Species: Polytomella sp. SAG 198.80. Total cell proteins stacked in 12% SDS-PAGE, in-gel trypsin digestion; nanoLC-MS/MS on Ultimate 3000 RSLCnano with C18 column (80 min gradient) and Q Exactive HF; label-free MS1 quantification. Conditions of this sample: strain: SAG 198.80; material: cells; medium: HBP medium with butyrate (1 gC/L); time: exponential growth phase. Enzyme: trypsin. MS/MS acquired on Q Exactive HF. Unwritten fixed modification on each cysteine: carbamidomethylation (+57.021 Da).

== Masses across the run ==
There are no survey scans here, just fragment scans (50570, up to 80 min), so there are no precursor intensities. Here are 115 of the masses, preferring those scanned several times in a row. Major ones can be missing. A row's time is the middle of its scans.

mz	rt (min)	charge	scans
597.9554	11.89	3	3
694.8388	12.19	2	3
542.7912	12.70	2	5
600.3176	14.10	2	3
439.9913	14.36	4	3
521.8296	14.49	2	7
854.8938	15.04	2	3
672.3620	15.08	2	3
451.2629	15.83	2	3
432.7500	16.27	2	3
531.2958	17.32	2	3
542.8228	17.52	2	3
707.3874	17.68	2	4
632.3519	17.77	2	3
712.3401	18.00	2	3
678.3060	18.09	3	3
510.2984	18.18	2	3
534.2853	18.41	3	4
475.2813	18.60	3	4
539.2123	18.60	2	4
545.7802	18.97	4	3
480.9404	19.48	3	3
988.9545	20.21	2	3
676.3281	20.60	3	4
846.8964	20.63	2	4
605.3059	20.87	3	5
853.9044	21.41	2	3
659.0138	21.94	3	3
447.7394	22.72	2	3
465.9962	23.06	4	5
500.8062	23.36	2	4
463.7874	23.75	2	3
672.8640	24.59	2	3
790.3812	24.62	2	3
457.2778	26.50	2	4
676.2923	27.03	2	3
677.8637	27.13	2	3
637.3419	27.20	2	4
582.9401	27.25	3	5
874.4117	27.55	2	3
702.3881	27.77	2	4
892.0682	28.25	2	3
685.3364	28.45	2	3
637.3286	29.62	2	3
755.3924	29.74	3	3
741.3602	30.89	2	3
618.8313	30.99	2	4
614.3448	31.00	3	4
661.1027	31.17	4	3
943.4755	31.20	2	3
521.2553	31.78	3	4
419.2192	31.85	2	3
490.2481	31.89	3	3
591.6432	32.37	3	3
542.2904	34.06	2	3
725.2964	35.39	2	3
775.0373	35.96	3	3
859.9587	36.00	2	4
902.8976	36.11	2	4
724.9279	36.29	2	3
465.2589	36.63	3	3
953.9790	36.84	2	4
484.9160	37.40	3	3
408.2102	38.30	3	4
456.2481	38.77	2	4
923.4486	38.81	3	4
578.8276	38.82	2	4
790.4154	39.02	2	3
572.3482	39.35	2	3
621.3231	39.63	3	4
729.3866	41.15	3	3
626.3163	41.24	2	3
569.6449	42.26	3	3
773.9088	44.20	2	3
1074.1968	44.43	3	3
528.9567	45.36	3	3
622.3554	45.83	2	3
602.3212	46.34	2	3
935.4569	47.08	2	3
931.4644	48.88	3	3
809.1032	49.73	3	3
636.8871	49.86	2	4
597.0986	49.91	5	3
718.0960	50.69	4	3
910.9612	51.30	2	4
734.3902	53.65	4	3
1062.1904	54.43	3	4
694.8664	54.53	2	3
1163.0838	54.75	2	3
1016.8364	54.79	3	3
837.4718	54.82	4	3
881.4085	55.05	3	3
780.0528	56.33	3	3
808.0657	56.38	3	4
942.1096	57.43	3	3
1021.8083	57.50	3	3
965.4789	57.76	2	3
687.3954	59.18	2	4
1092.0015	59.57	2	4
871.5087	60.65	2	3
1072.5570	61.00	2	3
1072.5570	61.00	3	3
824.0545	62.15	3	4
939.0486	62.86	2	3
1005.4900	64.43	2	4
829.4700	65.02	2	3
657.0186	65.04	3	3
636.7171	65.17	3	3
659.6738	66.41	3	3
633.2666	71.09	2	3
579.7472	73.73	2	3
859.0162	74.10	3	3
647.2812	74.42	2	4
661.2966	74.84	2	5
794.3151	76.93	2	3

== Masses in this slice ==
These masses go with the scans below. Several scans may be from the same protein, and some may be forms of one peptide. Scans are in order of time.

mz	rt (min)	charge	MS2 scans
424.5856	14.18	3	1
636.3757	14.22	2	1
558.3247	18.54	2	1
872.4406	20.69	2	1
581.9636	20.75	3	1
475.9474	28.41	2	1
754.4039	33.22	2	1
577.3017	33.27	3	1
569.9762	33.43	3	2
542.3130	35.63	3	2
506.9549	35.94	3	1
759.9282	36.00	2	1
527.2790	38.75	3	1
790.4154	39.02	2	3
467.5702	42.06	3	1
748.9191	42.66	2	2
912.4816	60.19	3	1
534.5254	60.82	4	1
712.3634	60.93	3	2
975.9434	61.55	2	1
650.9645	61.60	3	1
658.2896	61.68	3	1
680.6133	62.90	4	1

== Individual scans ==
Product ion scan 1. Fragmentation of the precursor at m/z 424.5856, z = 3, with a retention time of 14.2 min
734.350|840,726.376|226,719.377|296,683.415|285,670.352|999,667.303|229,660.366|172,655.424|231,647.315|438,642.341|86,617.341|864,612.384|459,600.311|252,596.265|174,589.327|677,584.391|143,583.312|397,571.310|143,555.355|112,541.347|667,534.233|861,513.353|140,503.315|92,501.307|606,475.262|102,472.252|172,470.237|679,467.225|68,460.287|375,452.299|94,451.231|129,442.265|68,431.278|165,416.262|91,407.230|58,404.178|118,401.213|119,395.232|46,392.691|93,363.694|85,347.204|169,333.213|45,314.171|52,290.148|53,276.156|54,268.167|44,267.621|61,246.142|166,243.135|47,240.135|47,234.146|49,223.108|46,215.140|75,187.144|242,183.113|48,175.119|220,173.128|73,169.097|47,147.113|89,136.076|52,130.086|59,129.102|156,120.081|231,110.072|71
First choice: RVLTAAAEITAR
Posterior probability: 99%
Annotation:
| m/z | ion |
|---|---|
| 120.081 | b2-NH3++ |
| 175.119 | y1 |
| 314.171 | int AEI |
| 333.213 | b7-H2O++ |
| 347.204 | y3 |
| 452.299 | b4-H2O |
| 460.287 | y4 |
| 513.353 | a5 |
| 541.347 | b5 |
| 584.391 | a6 |
| 589.327 | y5 |
| 612.384 | b6 |
| 655.424 | a7 |
| 660.366 | y6 |
| 683.415 | b7 |

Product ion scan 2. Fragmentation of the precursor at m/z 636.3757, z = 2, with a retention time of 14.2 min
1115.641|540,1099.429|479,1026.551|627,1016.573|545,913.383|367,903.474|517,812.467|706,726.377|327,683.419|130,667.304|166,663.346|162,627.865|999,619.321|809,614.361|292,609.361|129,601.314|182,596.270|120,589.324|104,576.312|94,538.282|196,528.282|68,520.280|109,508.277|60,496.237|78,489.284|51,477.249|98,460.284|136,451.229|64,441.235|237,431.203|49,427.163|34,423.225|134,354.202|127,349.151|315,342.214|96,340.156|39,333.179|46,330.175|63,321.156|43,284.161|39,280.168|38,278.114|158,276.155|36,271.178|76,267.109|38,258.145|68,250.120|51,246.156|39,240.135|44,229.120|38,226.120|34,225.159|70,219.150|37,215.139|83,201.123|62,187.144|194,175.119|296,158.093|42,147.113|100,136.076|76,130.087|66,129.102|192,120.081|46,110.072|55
The same neutral mass as scan 1, in a different charge state and at about the same time. Shared peaks include scan 1's b7, y1, y4 and y5.
First choice: RVLTAAAEITAR
Posterior probability: 99%
Annotation:
| m/z | ion |
|---|---|
| 158.093 | y1-NH3 |
| 175.119 | y1 |
| 246.156 | y2 |
| 330.175 | y3-NH3 |
| 342.214 | b7++ |
| 460.284 | y4 |
| 589.324 | y5 |
| 627.865 | prec-NH3++ |
| 683.419 | b7 |
| 812.467 | b8 |
| 1016.573 | y10 |
| 1115.641 | y11 |

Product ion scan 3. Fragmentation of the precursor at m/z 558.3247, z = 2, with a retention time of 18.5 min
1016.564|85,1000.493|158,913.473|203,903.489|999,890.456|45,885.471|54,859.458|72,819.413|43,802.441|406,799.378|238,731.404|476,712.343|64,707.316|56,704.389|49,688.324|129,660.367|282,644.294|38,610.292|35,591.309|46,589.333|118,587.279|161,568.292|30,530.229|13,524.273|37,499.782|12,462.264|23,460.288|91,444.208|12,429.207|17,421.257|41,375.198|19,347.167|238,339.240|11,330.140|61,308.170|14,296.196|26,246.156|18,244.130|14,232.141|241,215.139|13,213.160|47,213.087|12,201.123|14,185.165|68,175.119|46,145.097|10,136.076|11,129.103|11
Against scan 1, this peptide measures about 156.10 Da lighter. The peaks in common include scan 1's y1, y4, y5 and y6.
First choice: VLTAAAEITAR
Posterior probability: 99%
Annotation:
| m/z | ion |
|---|---|
| 175.119 | y1 |
| 185.165 | a2 |
| 213.160 | b2 |
| 215.139 | int LT |
| 244.130 | int TAA |
| 246.156 | y2 |
| 296.196 | b3-H2O |
| 460.288 | y4 |
| 499.782 | y10-H2O++ |
| 589.333 | y5 |
| 660.367 | y6 |
| 731.404 | y7 |
| 802.441 | y8 |
| 885.471 | y9-H2O |
| 903.489 | y9 |
| 1016.564 | y10 |

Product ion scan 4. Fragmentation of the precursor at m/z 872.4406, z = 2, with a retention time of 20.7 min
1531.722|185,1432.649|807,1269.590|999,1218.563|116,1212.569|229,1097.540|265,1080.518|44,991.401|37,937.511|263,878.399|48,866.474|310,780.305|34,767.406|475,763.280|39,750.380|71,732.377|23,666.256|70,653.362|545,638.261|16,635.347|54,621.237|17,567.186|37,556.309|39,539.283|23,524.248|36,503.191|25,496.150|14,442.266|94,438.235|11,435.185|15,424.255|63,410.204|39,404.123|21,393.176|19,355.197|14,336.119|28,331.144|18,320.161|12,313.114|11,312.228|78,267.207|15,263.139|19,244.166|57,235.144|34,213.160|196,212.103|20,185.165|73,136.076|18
First choice: VLVYGDCAVNPNPTPK
Posterior probability: 99%
Annotation:
| m/z | ion |
|---|---|
| 136.076 | Imm-Y |
| 185.165 | a2 |
| 212.103 | int NP |
| 213.160 | b2 |
| 235.144 | int VY-CO |
| 244.166 | y2 |
| 263.139 | int VY |
| 312.228 | b3 |
| 320.161 | int VYG |
| 331.144 | int CAV |
| 336.119 | int YGD |
| 404.123 | int GDCA |
| 410.204 | int PNPT |
| 424.255 | y4-H2O |
| 435.185 | int VYGD |
| 442.266 | y4 |
| 496.150 | int YGDC |
| 539.283 | y5-NH3 |
| 556.309 | y5 |
| 635.347 | y6-H2O |
| 653.362 | y6 |
| 750.380 | y7-NH3 |
| 767.406 | y7 |
| 866.474 | y8 |
| 937.511 | y9 |
| 1080.518 | y10-NH3 |
| 1097.540 | y10 |
| 1212.569 | y11 |
| 1269.590 | y12 |
| 1432.649 | y13 |
| 1531.722 | y14 |

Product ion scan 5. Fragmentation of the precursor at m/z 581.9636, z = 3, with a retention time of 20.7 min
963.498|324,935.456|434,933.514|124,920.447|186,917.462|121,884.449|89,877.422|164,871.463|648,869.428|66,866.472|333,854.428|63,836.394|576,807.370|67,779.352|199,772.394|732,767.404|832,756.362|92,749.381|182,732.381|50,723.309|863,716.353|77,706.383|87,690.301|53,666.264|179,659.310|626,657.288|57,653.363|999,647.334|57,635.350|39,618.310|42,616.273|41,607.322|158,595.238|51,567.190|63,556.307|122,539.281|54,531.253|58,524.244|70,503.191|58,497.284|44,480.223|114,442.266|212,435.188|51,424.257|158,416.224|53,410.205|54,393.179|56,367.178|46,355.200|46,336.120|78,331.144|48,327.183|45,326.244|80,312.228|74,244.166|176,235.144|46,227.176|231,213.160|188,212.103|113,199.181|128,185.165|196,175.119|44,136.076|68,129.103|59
The same neutral mass as scan 4, at another charge and at about the same time. Shared peaks include scan 4's b2, b3, y2, y4, y5, y6, y7 and y8.
First choice: VLVYGDCAVNPNPTPK
Posterior probability: 99%
Annotation:
| m/z | ion |
|---|---|
| 129.103 | y1-H2O |
| 136.076 | Imm-Y |
| 185.165 | a2 |
| 213.160 | b2 |
| 244.166 | y2 |
| 312.228 | b3 |
| 327.183 | y6++ |
| 331.144 | int CAV |
| 336.120 | int YGD |
| 410.205 | int PNPT |
| 424.257 | y4-H2O |
| 435.188 | int VYGD |
| 442.266 | y4 |
| 539.281 | y5-NH3 |
| 556.307 | y5 |
| 635.350 | y6-H2O |
| 647.334 | b6 |
| 653.363 | y6 |
| 767.404 | y7 |
| 807.370 | b7 |
| 866.472 | y8 |

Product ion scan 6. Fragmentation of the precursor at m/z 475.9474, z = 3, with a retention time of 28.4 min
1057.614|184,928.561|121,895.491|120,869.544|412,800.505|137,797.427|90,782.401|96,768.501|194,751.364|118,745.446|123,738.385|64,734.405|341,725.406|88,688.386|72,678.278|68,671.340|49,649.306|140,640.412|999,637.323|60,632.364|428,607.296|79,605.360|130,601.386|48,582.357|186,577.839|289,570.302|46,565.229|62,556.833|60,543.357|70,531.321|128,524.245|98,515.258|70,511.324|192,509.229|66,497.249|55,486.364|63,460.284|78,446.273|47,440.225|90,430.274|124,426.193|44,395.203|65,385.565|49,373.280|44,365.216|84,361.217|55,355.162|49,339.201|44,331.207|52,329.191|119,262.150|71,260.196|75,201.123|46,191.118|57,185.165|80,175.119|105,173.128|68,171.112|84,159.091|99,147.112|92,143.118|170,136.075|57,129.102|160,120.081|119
First choice: GLTPEQAKDLLIK
Posterior probability: 90%
Annotation:
| m/z | ion |
|---|---|
| 129.102 | y1-H2O |
| 143.118 | a2 |
| 147.112 | y1 |
| 171.112 | b2 |
| 260.196 | y2 |
| 373.280 | y3 |
| 385.565 | y10+++ |
| 486.364 | y4 |
| 577.839 | y10++ |
| 601.386 | y5 |
| 1057.614 | y9 |

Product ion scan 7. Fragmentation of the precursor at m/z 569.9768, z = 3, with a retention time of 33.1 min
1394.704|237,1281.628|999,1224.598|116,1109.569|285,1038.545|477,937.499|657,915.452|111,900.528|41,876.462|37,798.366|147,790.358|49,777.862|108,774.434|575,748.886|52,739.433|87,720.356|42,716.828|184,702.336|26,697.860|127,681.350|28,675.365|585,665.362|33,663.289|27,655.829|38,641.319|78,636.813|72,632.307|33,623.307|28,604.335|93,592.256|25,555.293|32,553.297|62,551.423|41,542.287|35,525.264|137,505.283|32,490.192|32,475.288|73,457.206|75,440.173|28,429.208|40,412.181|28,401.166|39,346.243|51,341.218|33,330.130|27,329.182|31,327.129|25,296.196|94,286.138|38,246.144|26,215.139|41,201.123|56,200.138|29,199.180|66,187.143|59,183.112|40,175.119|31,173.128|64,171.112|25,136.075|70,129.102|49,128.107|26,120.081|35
First choice: VTLLGDATYVAEEAKK
Posterior probability: 99%
Annotation:
| m/z | ion |
|---|---|
| 129.102 | y1-H2O |
| 136.075 | Imm-Y |
| 171.112 | int LG |
| 173.128 | a2 |
| 183.112 | b2-H2O |
| 187.143 | int TL-CO |
| 200.138 | int AK |
| 201.123 | b2 |
| 215.139 | int TL |
| 286.138 | int LGD |
| 296.196 | b3-H2O |
| 329.182 | y6-H2O++ |
| 330.130 | int AEE |
| 346.243 | y3 |
| 401.166 | int AEEA |
| 475.288 | y4 |
| 555.293 | y10++ |
| 604.335 | y5 |
| 632.307 | y12-H2O++ |
| 641.319 | y12++ |
| 675.365 | y6 |
| 697.860 | y13++ |
| 774.434 | y7 |
| 937.499 | y8 |
| 1038.545 | y9 |
| 1109.569 | y10 |
| 1224.598 | y11 |
| 1281.628 | y12 |
| 1394.704 | y13 |

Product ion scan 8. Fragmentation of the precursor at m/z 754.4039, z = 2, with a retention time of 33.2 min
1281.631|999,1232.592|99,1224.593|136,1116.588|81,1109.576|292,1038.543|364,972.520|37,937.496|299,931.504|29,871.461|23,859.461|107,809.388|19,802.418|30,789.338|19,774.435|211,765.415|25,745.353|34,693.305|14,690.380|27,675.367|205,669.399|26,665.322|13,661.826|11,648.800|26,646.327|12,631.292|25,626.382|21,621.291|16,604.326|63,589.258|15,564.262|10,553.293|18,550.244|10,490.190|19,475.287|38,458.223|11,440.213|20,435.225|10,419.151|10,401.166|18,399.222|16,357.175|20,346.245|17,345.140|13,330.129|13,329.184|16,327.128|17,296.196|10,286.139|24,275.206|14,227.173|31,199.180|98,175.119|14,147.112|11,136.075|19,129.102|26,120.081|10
Compared with scan 7, this peptide measures about 200.12 Da lighter. Recurring here: that scan's y5, y6, y7, y8, y9, y10, y11 and y12.
First choice: LLGDATYVAEEAKK
Posterior probability: 99%
Annotation:
| m/z | ion |
|---|---|
| 129.102 | y1-H2O |
| 136.075 | Imm-Y |
| 147.112 | y1 |
| 199.180 | a2 |
| 227.173 | b2 |
| 275.206 | y2 |
| 286.139 | int LGD |
| 330.129 | int AEE |
| 345.140 | int GDAT |
| 346.245 | y3 |
| 357.175 | int LGDA |
| 399.222 | b4 |
| 401.166 | int AEEA |
| 435.225 | int ATYV |
| 458.223 | int EEAK |
| 475.287 | y4 |
| 553.293 | b6-H2O |
| 604.326 | y5 |
| 675.367 | y6 |
| 774.435 | y7 |
| 937.496 | y8 |
| 1038.543 | y9 |
| 1109.576 | y10 |
| 1224.593 | y11 |
| 1281.631 | y12 |

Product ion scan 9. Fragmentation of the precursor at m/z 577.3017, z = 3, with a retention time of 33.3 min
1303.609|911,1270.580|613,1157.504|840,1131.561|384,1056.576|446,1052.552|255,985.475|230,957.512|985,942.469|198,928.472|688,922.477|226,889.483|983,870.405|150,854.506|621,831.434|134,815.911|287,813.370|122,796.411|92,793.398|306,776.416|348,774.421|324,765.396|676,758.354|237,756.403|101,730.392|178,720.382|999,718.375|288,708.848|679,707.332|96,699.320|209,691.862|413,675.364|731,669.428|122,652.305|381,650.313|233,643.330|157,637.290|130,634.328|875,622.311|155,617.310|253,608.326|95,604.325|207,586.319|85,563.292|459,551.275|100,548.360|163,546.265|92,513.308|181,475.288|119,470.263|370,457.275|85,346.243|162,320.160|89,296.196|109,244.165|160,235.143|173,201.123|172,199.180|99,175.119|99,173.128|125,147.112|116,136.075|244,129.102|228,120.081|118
Against scan 7, this peptide measures about 21.97 Da heavier. Shared peaks include that scan's b2, y3, y4, y5, y6 and y7. Moved by the same mass, divided by the ion's charge: scan 7's y12 to 1303.609, y12++ to 652.305, y13++ to 708.848.
First choice: VTLLGDATYVAEEAKK and a sodium ion in place of a proton (+21.982 Da), position not fixed by the fragments
Posterior probability: 90%
Annotation:
| m/z | ion |
|---|---|
| 129.102 | y1-H2O |
| 136.075 | Imm-Y |
| 147.112 | y1 |
| 173.128 | a2 |
| 201.123 | b2 |
| 296.196 | b3-H2O |
| 346.243 | y3 |
| 457.275 | y4-H2O |
| 475.288 | y4 |
| 586.319 | y5-H2O |
| 604.325 | y5 |
| 652.305 | y12++ |
| 675.364 | y6 |
| 708.848 | y13++ |
| 765.396 | y14++ |
| 774.421 | y7 |
| 793.398 | b8 |
| 815.911 | y15++ |
| 1303.609 | y12 |

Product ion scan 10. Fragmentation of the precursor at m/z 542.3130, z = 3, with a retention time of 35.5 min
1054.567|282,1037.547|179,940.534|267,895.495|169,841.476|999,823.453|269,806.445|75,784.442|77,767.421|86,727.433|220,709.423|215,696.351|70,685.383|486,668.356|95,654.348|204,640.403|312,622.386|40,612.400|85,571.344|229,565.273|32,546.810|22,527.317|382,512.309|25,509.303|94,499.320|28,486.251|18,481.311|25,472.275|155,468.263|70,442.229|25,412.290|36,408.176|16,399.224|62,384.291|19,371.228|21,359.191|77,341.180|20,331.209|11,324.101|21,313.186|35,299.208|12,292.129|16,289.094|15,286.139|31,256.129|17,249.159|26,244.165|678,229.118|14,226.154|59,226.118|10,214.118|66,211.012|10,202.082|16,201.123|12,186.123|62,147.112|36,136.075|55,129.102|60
First choice: KLGLDLSNVNVIDPK
Posterior probability: 99%
Annotation:
| m/z | ion |
|---|---|
| 129.102 | y1-H2O |
| 147.112 | y1 |
| 186.123 | int NV-CO |
| 201.123 | int LS |
| 202.082 | int SN |
| 214.118 | int NV |
| 226.154 | y2-H2O |
| 229.118 | int LD |
| 244.165 | y2 |
| 286.139 | int GLD |
| 299.208 | b3 |
| 313.186 | int VNV |
| 341.180 | y3-H2O |
| 359.191 | y3 |
| 399.224 | int LGLD |
| 412.290 | b4 |
| 442.229 | int NVID |
| 472.275 | y4 |
| 499.320 | a5 |
| 509.303 | b5-H2O |
| 527.317 | b5 |
| 571.344 | y5 |
| 622.386 | b6-H2O |
| 640.403 | b6 |
| 668.356 | y6-NH3 |
| 685.383 | y6 |
| 709.423 | b7-H2O |
| 727.433 | b7 |
| 767.421 | y7-NH3 |
| 841.476 | b8 |

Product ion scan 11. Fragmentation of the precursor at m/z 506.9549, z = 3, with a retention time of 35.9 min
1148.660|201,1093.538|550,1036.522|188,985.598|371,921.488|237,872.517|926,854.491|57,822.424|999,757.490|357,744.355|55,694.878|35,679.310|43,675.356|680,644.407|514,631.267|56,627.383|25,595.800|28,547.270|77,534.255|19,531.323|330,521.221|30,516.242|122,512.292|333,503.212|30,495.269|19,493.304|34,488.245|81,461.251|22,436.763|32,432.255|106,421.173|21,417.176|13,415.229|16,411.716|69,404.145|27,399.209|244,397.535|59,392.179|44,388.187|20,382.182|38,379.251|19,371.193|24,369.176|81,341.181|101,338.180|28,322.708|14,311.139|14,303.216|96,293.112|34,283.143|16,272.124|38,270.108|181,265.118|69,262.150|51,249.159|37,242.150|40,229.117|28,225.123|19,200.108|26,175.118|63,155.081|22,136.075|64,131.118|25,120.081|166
First choice: LQEYIDILVEKR
Posterior probability: 99%
Annotation:
| m/z | ion |
|---|---|
| 136.075 | Imm-Y |
| 175.118 | y1 |
| 225.123 | b2-NH3 |
| 229.117 | int ID |
| 242.150 | b2 |
| 265.118 | int EY-CO |
| 293.112 | int EY |
| 303.216 | y2 |
| 322.708 | y5++ |
| 371.193 | b3 |
| 379.251 | y6++ |
| 392.179 | int YID |
| 415.229 | y3-NH3 |
| 421.173 | int QEY |
| 432.255 | y3 |
| 436.763 | y7++ |
| 493.304 | y8++ |
| 516.242 | b4-H2O |
| 521.221 | int EYID |
| 531.323 | y4 |
| 534.255 | b4 |
| 627.383 | y5-NH3 |
| 644.407 | y5 |
| 694.878 | y11-NH3++ |
| 744.355 | b6-H2O |
| 757.490 | y6 |
| 872.517 | y7 |
| 985.598 | y8 |
| 1148.660 | y9 |

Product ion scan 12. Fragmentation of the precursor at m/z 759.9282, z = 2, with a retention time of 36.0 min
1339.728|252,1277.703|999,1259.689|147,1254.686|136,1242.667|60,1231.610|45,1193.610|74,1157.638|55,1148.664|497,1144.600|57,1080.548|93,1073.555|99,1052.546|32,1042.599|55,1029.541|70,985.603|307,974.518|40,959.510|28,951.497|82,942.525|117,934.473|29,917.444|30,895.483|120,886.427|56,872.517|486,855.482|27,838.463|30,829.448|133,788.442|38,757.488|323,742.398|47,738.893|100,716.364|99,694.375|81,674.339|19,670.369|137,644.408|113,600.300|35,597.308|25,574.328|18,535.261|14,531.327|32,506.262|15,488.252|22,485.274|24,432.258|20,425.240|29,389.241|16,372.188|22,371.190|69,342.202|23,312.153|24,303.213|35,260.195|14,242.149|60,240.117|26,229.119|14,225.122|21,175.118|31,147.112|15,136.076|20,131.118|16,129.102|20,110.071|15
The same neutral mass as scan 11, at another charge and at about the same time. The peaks in common include that scan's y2, y3, y4, y5, y6, y7, y8 and y9.
First choice: LQEYIDILVEKR
Posterior probability: 99%
Annotation:
| m/z | ion |
|---|---|
| 136.076 | Imm-Y |
| 175.118 | y1 |
| 225.122 | b2-NH3 |
| 229.119 | int ID |
| 242.149 | b2 |
| 303.213 | y2 |
| 342.202 | int IDI |
| 371.190 | b3 |
| 432.258 | y3 |
| 531.327 | y4 |
| 644.408 | y5 |
| 694.375 | y11-H2O++ |
| 757.488 | y6 |
| 855.482 | y7-NH3 |
| 872.517 | y7 |
| 985.603 | y8 |
| 1148.664 | y9 |
| 1259.689 | y10-H2O |
| 1277.703 | y10 |

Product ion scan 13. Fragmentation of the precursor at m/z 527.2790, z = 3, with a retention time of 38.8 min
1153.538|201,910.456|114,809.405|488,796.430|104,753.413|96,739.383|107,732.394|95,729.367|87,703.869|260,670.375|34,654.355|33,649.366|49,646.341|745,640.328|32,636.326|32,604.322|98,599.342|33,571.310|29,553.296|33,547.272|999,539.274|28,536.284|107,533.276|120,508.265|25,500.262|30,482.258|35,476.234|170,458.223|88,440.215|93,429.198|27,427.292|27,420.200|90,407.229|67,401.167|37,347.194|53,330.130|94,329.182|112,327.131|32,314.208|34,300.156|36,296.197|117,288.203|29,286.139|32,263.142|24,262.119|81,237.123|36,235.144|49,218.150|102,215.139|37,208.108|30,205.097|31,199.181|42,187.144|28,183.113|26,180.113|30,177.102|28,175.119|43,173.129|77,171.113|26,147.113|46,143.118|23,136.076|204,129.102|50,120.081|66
Compared with scan 7, this peptide measures about 128.09 Da lighter. Shifted by that mass: scan 7's y3 to 218.150 (y2 here), y4 to 347.194 (y3 here), y5 to 476.234 (y4 here), y6 to 547.272 (y5 here), y7 to 646.341 (y6 here).
First choice: VTLLGDATYVAEEAK
Posterior probability: 99%
Annotation:
| m/z | ion |
|---|---|
| 129.102 | y1-H2O |
| 136.076 | Imm-Y |
| 143.118 | int LG-CO |
| 147.113 | y1 |
| 171.113 | int LG |
| 173.129 | a2 |
| 183.113 | b2-H2O |
| 187.144 | int TL-CO |
| 215.139 | int TL |
| 218.150 | y2 |
| 286.139 | int LGD |
| 296.197 | b3-H2O |
| 300.156 | int VAE |
| 314.208 | b3 |
| 329.182 | y3-H2O |
| 330.130 | int AEE |
| 347.194 | y3 |
| 401.167 | int AEEA |
| 427.292 | b4 |
| 429.198 | int VAEE |
| 458.223 | y4-H2O |
| 476.234 | y4 |
| 547.272 | y5 |
| 599.342 | b6 |
| 646.341 | y6 |
| 670.375 | b7 |
| 753.413 | b8-H2O |
| 809.405 | y7 |
| 910.456 | y8 |
| 1153.538 | y11 |

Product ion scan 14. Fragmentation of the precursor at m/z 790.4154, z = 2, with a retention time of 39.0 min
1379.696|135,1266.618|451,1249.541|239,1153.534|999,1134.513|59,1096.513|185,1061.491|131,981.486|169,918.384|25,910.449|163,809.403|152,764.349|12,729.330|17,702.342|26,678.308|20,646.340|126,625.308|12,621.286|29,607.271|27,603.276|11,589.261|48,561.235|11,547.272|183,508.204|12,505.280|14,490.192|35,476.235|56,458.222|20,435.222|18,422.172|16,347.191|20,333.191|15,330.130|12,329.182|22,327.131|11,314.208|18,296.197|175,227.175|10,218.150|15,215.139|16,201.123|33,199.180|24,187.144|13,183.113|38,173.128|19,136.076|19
The same neutral mass as scan 13, at another charge and at about the same time. Recurring here: that scan's y2, y3, y4, y5, y6, y7, y8 and y11.
First choice: VTLLGDATYVAEEAK
Posterior probability: 99%
Annotation:
| m/z | ion |
|---|---|
| 136.076 | Imm-Y |
| 173.128 | a2 |
| 183.113 | b2-H2O |
| 187.144 | int TL-CO |
| 199.180 | int LL-CO |
| 201.123 | b2 |
| 215.139 | int TL |
| 218.150 | y2 |
| 227.175 | int LL |
| 296.197 | b3-H2O |
| 314.208 | b3 |
| 329.182 | y3-H2O |
| 330.130 | int AEE |
| 347.191 | y3 |
| 435.222 | int ATYV |
| 458.222 | y4-H2O |
| 476.235 | y4 |
| 547.272 | y5 |
| 646.340 | y6 |
| 809.403 | y7 |
| 910.449 | y8 |
| 981.486 | y9 |
| 1096.513 | y10 |
| 1153.534 | y11 |
| 1266.618 | y12 |
| 1379.696 | y13 |

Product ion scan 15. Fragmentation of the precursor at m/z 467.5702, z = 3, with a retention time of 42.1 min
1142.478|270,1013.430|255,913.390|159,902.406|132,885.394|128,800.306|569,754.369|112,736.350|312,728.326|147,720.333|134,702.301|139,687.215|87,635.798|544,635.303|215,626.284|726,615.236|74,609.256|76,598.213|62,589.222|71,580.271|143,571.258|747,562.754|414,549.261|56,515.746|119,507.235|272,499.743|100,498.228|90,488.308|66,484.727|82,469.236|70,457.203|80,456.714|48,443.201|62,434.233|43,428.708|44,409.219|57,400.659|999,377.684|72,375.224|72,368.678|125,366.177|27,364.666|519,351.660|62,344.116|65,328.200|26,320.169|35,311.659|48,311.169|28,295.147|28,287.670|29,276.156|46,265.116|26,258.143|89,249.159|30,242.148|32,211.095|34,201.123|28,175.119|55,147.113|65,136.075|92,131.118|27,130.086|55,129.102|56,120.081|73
Compared with scan 11, this peptide measures about 118.15 Da lighter. Shared peaks include that scan's b2. Moved by the same mass, divided by the ion's charge: scan 11's y7 to 754.369 (y6 here), y7++ to 377.684 (y6++ here), y8++ to 434.233 (y7++ here).
First choice: LQEYIDILVEK with a calcium ion in place of two protons (+37.947 Da) (unlocalised)
Posterior probability: 90%
Annotation:
| m/z | ion |
|---|---|
| 129.102 | y1-H2O |
| 130.086 | y1-NH3 |
| 136.075 | Imm-Y |
| 147.113 | y1 |
| 242.148 | b2 |
| 258.143 | y2-H2O |
| 276.156 | y2 |
| 368.678 | y6-H2O++ |
| 375.224 | y3 |
| 377.684 | y6++ |
| 434.233 | y7++ |
| 488.308 | y4 |
| 580.271 | y9++ |
| 635.303 | y10-H2O++ |
| 635.798 | y10-NH3++ |
| 736.350 | y6-H2O |
| 754.369 | y6 |
| 800.306 | b6 |
| 913.390 | b7 |

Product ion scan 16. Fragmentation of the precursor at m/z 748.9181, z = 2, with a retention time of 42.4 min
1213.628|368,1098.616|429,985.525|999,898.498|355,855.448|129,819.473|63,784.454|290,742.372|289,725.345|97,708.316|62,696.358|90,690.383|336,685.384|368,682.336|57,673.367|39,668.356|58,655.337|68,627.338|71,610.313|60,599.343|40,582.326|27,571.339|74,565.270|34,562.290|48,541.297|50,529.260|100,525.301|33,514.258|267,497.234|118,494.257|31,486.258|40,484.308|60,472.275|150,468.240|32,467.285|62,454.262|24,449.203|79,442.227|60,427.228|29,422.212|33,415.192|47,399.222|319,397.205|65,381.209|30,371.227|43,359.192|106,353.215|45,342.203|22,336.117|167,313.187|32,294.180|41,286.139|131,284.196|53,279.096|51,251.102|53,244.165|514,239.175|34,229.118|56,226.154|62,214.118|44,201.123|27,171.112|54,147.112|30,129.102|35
Compared with scan 10, this peptide measures about 128.10 Da lighter. Shared peaks include that scan's y1, y2, y3, y4, y5 and y6. Moved by the same mass: that scan's b3 to 171.112 (b2 here), b4 to 284.196 (b3 here), b5 to 399.222 (b4 here), b7 to 599.343 (b6 here).
First choice: LGLDLSNVNVIDPK
Posterior probability: 99%
Annotation:
| m/z | ion |
|---|---|
| 129.102 | y1-H2O |
| 147.112 | y1 |
| 171.112 | b2 |
| 201.123 | int LS |
| 214.118 | int NV |
| 226.154 | y2-H2O |
| 229.118 | int LD |
| 244.165 | y2 |
| 284.196 | b3 |
| 286.139 | int GLD |
| 313.187 | int VNV |
| 342.203 | int LDL |
| 359.192 | y3 |
| 371.227 | a4 |
| 381.209 | b4-H2O |
| 399.222 | b4 |
| 415.192 | int SNVN |
| 427.228 | int NVNV |
| 442.227 | int NVID |
| 454.262 | y4-H2O |
| 472.275 | y4 |
| 541.297 | y10-NH3++ |
| 571.339 | y5 |
| 599.343 | b6 |
| 668.356 | y6-NH3 |
| 685.384 | y6 |
| 696.358 | b7-NH3 |
| 784.454 | y7 |
| 898.498 | y8 |
| 985.525 | y9 |
| 1098.616 | y10 |
| 1213.628 | y11 |

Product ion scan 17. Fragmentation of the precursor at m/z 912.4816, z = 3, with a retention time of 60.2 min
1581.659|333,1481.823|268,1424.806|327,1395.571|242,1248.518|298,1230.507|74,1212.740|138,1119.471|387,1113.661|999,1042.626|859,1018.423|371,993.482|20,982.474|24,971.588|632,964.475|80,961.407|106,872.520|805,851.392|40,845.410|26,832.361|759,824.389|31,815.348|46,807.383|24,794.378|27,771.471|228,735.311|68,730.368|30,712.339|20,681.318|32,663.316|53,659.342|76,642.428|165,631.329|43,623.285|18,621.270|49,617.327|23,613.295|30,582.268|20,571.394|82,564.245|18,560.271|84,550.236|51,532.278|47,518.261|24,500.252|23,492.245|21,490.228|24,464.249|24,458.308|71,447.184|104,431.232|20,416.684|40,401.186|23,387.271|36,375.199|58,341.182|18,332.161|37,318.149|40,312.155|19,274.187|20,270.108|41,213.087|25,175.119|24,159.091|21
First choice: VAM[Oxidation]LSYSTLGSGAGPDVAAVTEAIAIVR
Posterior probability: 99%
Annotation:
| m/z | ion |
|---|---|
| 175.119 | y1 |
| 213.087 | int PD |
| 270.108 | int GPD |
| 274.187 | y2 |
| 312.155 | int PDV |
| 318.149 | b3 |
| 332.161 | int AM[Oxidation]L |
| 387.271 | y3 |
| 431.232 | b4 |
| 458.308 | y4 |
| 500.252 | b5-H2O |
| 518.261 | b5 |
| 571.394 | y5 |
| 617.327 | b6-CH4SO |
| 642.428 | y6 |
| 663.316 | b6-H2O |
| 771.471 | y7 |
| 851.392 | b8-H2O |
| 872.520 | y8 |
| 964.475 | b9-H2O |
| 971.588 | y9 |
| 1042.626 | y10 |
| 1113.661 | y11 |
| 1212.740 | y12 |
| 1424.806 | y14 |
| 1481.823 | y15 |
Another precursor seems to contribute: GLSYAPYADLVWFETGEPNMDEAR, charge 3, m/z 911.08; its peaks: y3 375.199, y4 490.228, b5 492.245, y5 621.270, y6 735.311, y7 832.361, y8 961.407, y9 1018.423, y10 1119.471, y11 1248.518, y13 1581.659

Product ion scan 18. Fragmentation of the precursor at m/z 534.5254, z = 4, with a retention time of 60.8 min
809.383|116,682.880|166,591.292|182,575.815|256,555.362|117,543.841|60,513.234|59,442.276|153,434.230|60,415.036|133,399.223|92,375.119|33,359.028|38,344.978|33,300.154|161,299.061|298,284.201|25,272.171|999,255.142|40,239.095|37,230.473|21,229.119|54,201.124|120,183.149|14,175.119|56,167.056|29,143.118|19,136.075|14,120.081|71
First choice: DLAVIAINSADTAAAFGFDPR
Posterior probability: 90%
Annotation:
| m/z | ion |
|---|---|
| 120.081 | Imm-F |
| 175.119 | y1 |
| 201.124 | a2 |
| 229.119 | b2 |
| 255.142 | y2-NH3 |
| 272.171 | y2 |
| 300.154 | b3 |
| 399.223 | b4 |
| 591.292 | y5 |
| 809.383 | y7 |

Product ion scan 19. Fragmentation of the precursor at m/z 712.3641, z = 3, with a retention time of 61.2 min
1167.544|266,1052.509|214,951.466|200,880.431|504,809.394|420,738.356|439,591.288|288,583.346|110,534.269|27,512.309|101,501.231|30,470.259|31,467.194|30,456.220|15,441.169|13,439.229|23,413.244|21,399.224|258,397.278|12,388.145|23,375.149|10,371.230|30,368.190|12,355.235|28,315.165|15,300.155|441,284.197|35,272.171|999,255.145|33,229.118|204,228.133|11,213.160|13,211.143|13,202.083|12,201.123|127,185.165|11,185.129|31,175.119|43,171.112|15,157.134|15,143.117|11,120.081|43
Same neutral mass as scan 18, in a different charge state and at about the same time. Recurring here: scan 18's b2, b3, b4, y1, y2, y5 and y7.
First choice: DLAVIAINSADTAAAFGFDPR
Posterior probability: 99%
Annotation:
| m/z | ion |
|---|---|
| 120.081 | Imm-F |
| 143.117 | int AV-CO |
| 157.134 | int LA-CO |
| 171.112 | int AV |
| 175.119 | y1 |
| 185.129 | int LA |
| 185.165 | int VI-CO |
| 201.123 | a2 |
| 202.083 | int NS |
| 213.160 | int VI |
| 228.133 | int IN |
| 229.118 | b2 |
| 255.145 | y2-NH3 |
| 272.171 | y2 |
| 284.197 | int LAV |
| 300.155 | b3 |
| 315.165 | int INS |
| 355.235 | int AVIA |
| 371.230 | a4 |
| 375.149 | int SADT |
| 388.145 | int NSAD |
| 397.278 | int LAVI |
| 399.224 | b4 |
| 467.194 | int FGFD |
| 512.309 | b5 |
| 534.269 | y4 |
| 583.346 | b6 |
| 591.288 | y5 |
| 738.356 | y6 |
| 809.394 | y7 |
| 880.431 | y8 |
| 951.466 | y9 |
| 1052.509 | y10 |
| 1167.544 | y11 |

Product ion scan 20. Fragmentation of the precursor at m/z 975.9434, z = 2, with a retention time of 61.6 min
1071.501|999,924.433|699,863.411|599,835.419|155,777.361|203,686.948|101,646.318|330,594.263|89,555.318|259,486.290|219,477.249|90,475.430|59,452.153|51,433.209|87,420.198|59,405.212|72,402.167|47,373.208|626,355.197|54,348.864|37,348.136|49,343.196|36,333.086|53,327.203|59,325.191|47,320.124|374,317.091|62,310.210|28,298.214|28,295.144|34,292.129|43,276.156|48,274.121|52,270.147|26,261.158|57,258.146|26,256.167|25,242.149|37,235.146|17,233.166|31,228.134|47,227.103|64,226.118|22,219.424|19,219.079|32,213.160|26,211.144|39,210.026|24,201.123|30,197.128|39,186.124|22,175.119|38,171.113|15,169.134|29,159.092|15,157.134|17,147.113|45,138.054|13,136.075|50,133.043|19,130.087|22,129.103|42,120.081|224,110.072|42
First choice: GDFLCSSIFFMCLPEK
Posterior probability: 99%
Annotation:
| m/z | ion |
|---|---|
| 120.081 | Imm-F |
| 129.103 | y1-H2O |
| 130.087 | y1-NH3 |
| 133.043 | Imm-C(cam) |
| 147.113 | y1 |
| 201.123 | int SI |
| 211.144 | int LP |
| 227.103 | int PE |
| 233.166 | int FL-CO |
| 258.146 | y2-H2O |
| 261.158 | int FL |
| 274.121 | int LC |
| 276.156 | y2 |
| 292.129 | a3 |
| 295.144 | int FF |
| 320.124 | b3 |
| 355.197 | y3-H2O |
| 373.208 | y3 |
| 405.212 | a4 |
| 433.209 | b4 |
| 486.290 | y4 |
| 646.318 | y5 |
| 777.361 | y6 |
| 924.433 | y7 |
| 1071.501 | y8 |

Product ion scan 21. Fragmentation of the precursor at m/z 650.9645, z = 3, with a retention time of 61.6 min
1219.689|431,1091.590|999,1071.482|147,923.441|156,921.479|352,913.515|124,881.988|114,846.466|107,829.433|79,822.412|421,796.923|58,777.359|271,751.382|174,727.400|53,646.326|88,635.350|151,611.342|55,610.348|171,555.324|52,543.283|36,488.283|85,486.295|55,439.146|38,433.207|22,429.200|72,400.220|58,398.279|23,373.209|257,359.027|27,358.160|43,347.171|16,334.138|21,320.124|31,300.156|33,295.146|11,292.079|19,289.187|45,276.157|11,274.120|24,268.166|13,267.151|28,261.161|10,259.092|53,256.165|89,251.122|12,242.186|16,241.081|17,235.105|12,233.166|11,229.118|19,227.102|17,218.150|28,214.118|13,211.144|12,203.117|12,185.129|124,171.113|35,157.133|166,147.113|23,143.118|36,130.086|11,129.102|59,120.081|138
The same neutral mass as scan 20, at another charge and at about the same time. Shared peaks include that scan's b4, y1, y2, y3, y4, y5, y6 and y8.
First choice: GDFLCSSIFFMCLPEK
Posterior probability: 99%
Annotation:
| m/z | ion |
|---|---|
| 120.081 | Imm-F |
| 129.102 | y1-H2O |
| 130.086 | y1-NH3 |
| 147.113 | y1 |
| 276.157 | y2 |
| 320.124 | b3 |
| 373.209 | y3 |
| 433.207 | b4 |
| 486.295 | y4 |
| 646.326 | y5 |
| 777.359 | y6 |
| 1071.482 | y8 |

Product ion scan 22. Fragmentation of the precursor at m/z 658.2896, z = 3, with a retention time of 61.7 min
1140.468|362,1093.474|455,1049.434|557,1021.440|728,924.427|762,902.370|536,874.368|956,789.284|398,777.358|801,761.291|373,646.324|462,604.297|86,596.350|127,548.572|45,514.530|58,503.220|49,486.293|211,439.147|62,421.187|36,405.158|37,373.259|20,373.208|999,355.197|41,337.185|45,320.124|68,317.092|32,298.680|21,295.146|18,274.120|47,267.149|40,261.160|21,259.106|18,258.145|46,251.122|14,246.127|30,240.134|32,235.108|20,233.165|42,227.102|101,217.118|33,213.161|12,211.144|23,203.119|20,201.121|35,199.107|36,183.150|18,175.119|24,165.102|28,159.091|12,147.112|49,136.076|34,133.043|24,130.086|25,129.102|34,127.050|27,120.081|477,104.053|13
Compared with scan 20, the neutral mass is about 21.97 Da heavier. The peaks in common include scan 20's y1, y3, y4, y5, y6 and y7.
First choice: GDFLCSSIFFMCLPEK with a sodium ion in place of a proton (+21.982 Da) (unlocalised)
Posterior probability: 90%
Annotation:
| m/z | ion |
|---|---|
| 104.053 | Imm-M |
| 120.081 | Imm-F |
| 129.102 | y1-H2O |
| 130.086 | y1-NH3 |
| 133.043 | Imm-C(cam) |
| 147.112 | y1 |
| 183.150 | int LP-CO |
| 199.107 | int PE-CO |
| 211.144 | int LP |
| 227.102 | int PE |
| 233.165 | int FL-CO |
| 246.127 | int LC-CO |
| 258.145 | y2-H2O |
| 261.160 | int FL |
| 267.149 | int FF-CO |
| 274.120 | int LC |
| 295.146 | int FF |
| 355.197 | y3-H2O |
| 373.208 | y3 |
| 421.187 | int FLC |
| 439.147 | int FMC |
| 486.293 | y4 |
| 646.324 | y5 |
| 761.291 | a7 |
| 777.358 | y6 |
| 789.284 | b7 |
| 874.368 | a8 |
| 902.370 | b8 |
| 924.427 | y7 |
| 1021.440 | a9 |
| 1049.434 | b9 |

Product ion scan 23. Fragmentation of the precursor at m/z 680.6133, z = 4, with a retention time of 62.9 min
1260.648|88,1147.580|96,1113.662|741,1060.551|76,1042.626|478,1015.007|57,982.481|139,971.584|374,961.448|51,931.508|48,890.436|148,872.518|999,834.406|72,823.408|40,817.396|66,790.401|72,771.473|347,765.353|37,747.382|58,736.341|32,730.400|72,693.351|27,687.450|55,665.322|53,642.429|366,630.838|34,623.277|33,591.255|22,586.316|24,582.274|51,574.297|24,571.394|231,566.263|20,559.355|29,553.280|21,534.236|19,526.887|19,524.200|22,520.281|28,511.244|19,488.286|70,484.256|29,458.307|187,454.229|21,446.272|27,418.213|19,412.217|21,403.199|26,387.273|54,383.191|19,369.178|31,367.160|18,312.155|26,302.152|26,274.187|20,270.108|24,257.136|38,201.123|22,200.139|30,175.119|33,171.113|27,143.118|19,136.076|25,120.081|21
Against scan 17, the neutral mass is about 16.00 Da lighter. The peaks in common include that scan's y4, y5, y6, y7, y8, y9, y10 and y11. Shifted by that mass: that scan's b3 to 302.152.
First choice: VAMLSYSTLGSGAGPDVAAVTEAIAIVR
Posterior probability: 99%
Annotation:
| m/z | ion |
|---|---|
| 136.076 | Imm-Y |
| 143.118 | a2 |
| 171.113 | b2 |
| 175.119 | y1 |
| 201.123 | int LS |
| 270.108 | int GPD |
| 274.187 | y2 |
| 302.152 | b3 |
| 312.155 | int PDV |
| 369.178 | int GPDV |
| 383.191 | int PDVA |
| 387.273 | y3 |
| 403.199 | int AMLS |
| 454.229 | int PDVAA |
| 458.307 | y4 |
| 484.256 | b5-H2O |
| 571.394 | y5 |
| 642.429 | y6 |
| 771.473 | y7 |
| 872.518 | y8 |
| 971.584 | y9 |
| 1042.626 | y10 |
| 1113.662 | y11 |

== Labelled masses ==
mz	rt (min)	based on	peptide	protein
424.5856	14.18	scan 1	RVLTAAAEITAR	Phosphate acetyltransferase (A0A7S0VCB8)
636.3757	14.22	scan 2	RVLTAAAEITAR	Phosphate acetyltransferase (A0A7S0VCB8)
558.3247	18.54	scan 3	VLTAAAEITAR	Phosphate acetyltransferase (A0A7S0VCB8)
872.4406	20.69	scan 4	VLVYGDCAVNPNPTPK	Phosphate acetyltransferase (A0A7S0VCB8)
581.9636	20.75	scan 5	VLVYGDCAVNPNPTPK	Phosphate acetyltransferase (A0A7S0VCB8)
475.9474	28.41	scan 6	GLTPEQAKDLLIK	Phosphate acetyltransferase (A0A7S0VCB8)
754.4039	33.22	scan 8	LLGDATYVAEEAKK	Phosphate acetyltransferase (A0A7S0VCB8)
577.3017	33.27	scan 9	VTLLGDATYVAEEAKK with a sodium ion in place of a proton (+21.982 Da); the site is not settled	Phosphate acetyltransferase (A0A7S0VCB8)
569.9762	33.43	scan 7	VTLLGDATYVAEEAKK	Phosphate acetyltransferase (A0A7S0VCB8)
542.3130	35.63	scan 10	KLGLDLSNVNVIDPK	Phosphate acetyltransferase (A0A7S0VCB8)
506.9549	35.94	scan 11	LQEYIDILVEKR	Phosphate acetyltransferase (A0A7S0VCB8)
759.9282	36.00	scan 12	LQEYIDILVEKR	Phosphate acetyltransferase (A0A7S0VCB8)
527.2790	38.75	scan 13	VTLLGDATYVAEEAK	Phosphate acetyltransferase (A0A7S0VCB8)
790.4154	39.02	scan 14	VTLLGDATYVAEEAK	Phosphate acetyltransferase (A0A7S0VCB8)
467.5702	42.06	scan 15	LQEYIDILVEK and a calcium ion in place of two protons (+37.947 Da), position not fixed by the fragments	Phosphate acetyltransferase (A0A7S0VCB8)
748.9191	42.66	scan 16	LGLDLSNVNVIDPK	Phosphate acetyltransferase (A0A7S0VCB8)
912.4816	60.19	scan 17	VAM[Oxidation]LSYSTLGSGAGPDVAAVTEAIAIVR	Phosphate acetyltransferase (A0A7S0VCB8)
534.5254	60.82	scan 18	DLAVIAINSADTAAAFGFDPR	Phosphate acetyltransferase (A0A7S0VCB8)
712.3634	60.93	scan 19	DLAVIAINSADTAAAFGFDPR	Phosphate acetyltransferase (A0A7S0VCB8)
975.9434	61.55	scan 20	GDFLCSSIFFMCLPEK	Phosphate acetyltransferase (A0A7S0VCB8)
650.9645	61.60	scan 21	GDFLCSSIFFMCLPEK	Phosphate acetyltransferase (A0A7S0VCB8)
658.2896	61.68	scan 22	GDFLCSSIFFMCLPEK + a sodium ion in place of a proton (+21.982 Da) (site open)	Phosphate acetyltransferase (A0A7S0VCB8)
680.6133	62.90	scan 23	VAMLSYSTLGSGAGPDVAAVTEAIAIVR	Phosphate acetyltransferase (A0A7S0VCB8)

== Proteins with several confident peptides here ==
- Scans 1, 2, 3, 4, 5, 6, 7, 8, 9, 10, 11, 12, 13, 14, 15, 16, 17, 18, 19, 20, 21, 22 and 23: 14 peptides of Phosphate acetyltransferase (PPAR00522_LOCUS16379, A0A7S0VCB8, Polytomella parva). These scans cover residues 279-290, 295-324, 329-340, 344-356 and 397-477 of its 583 residues.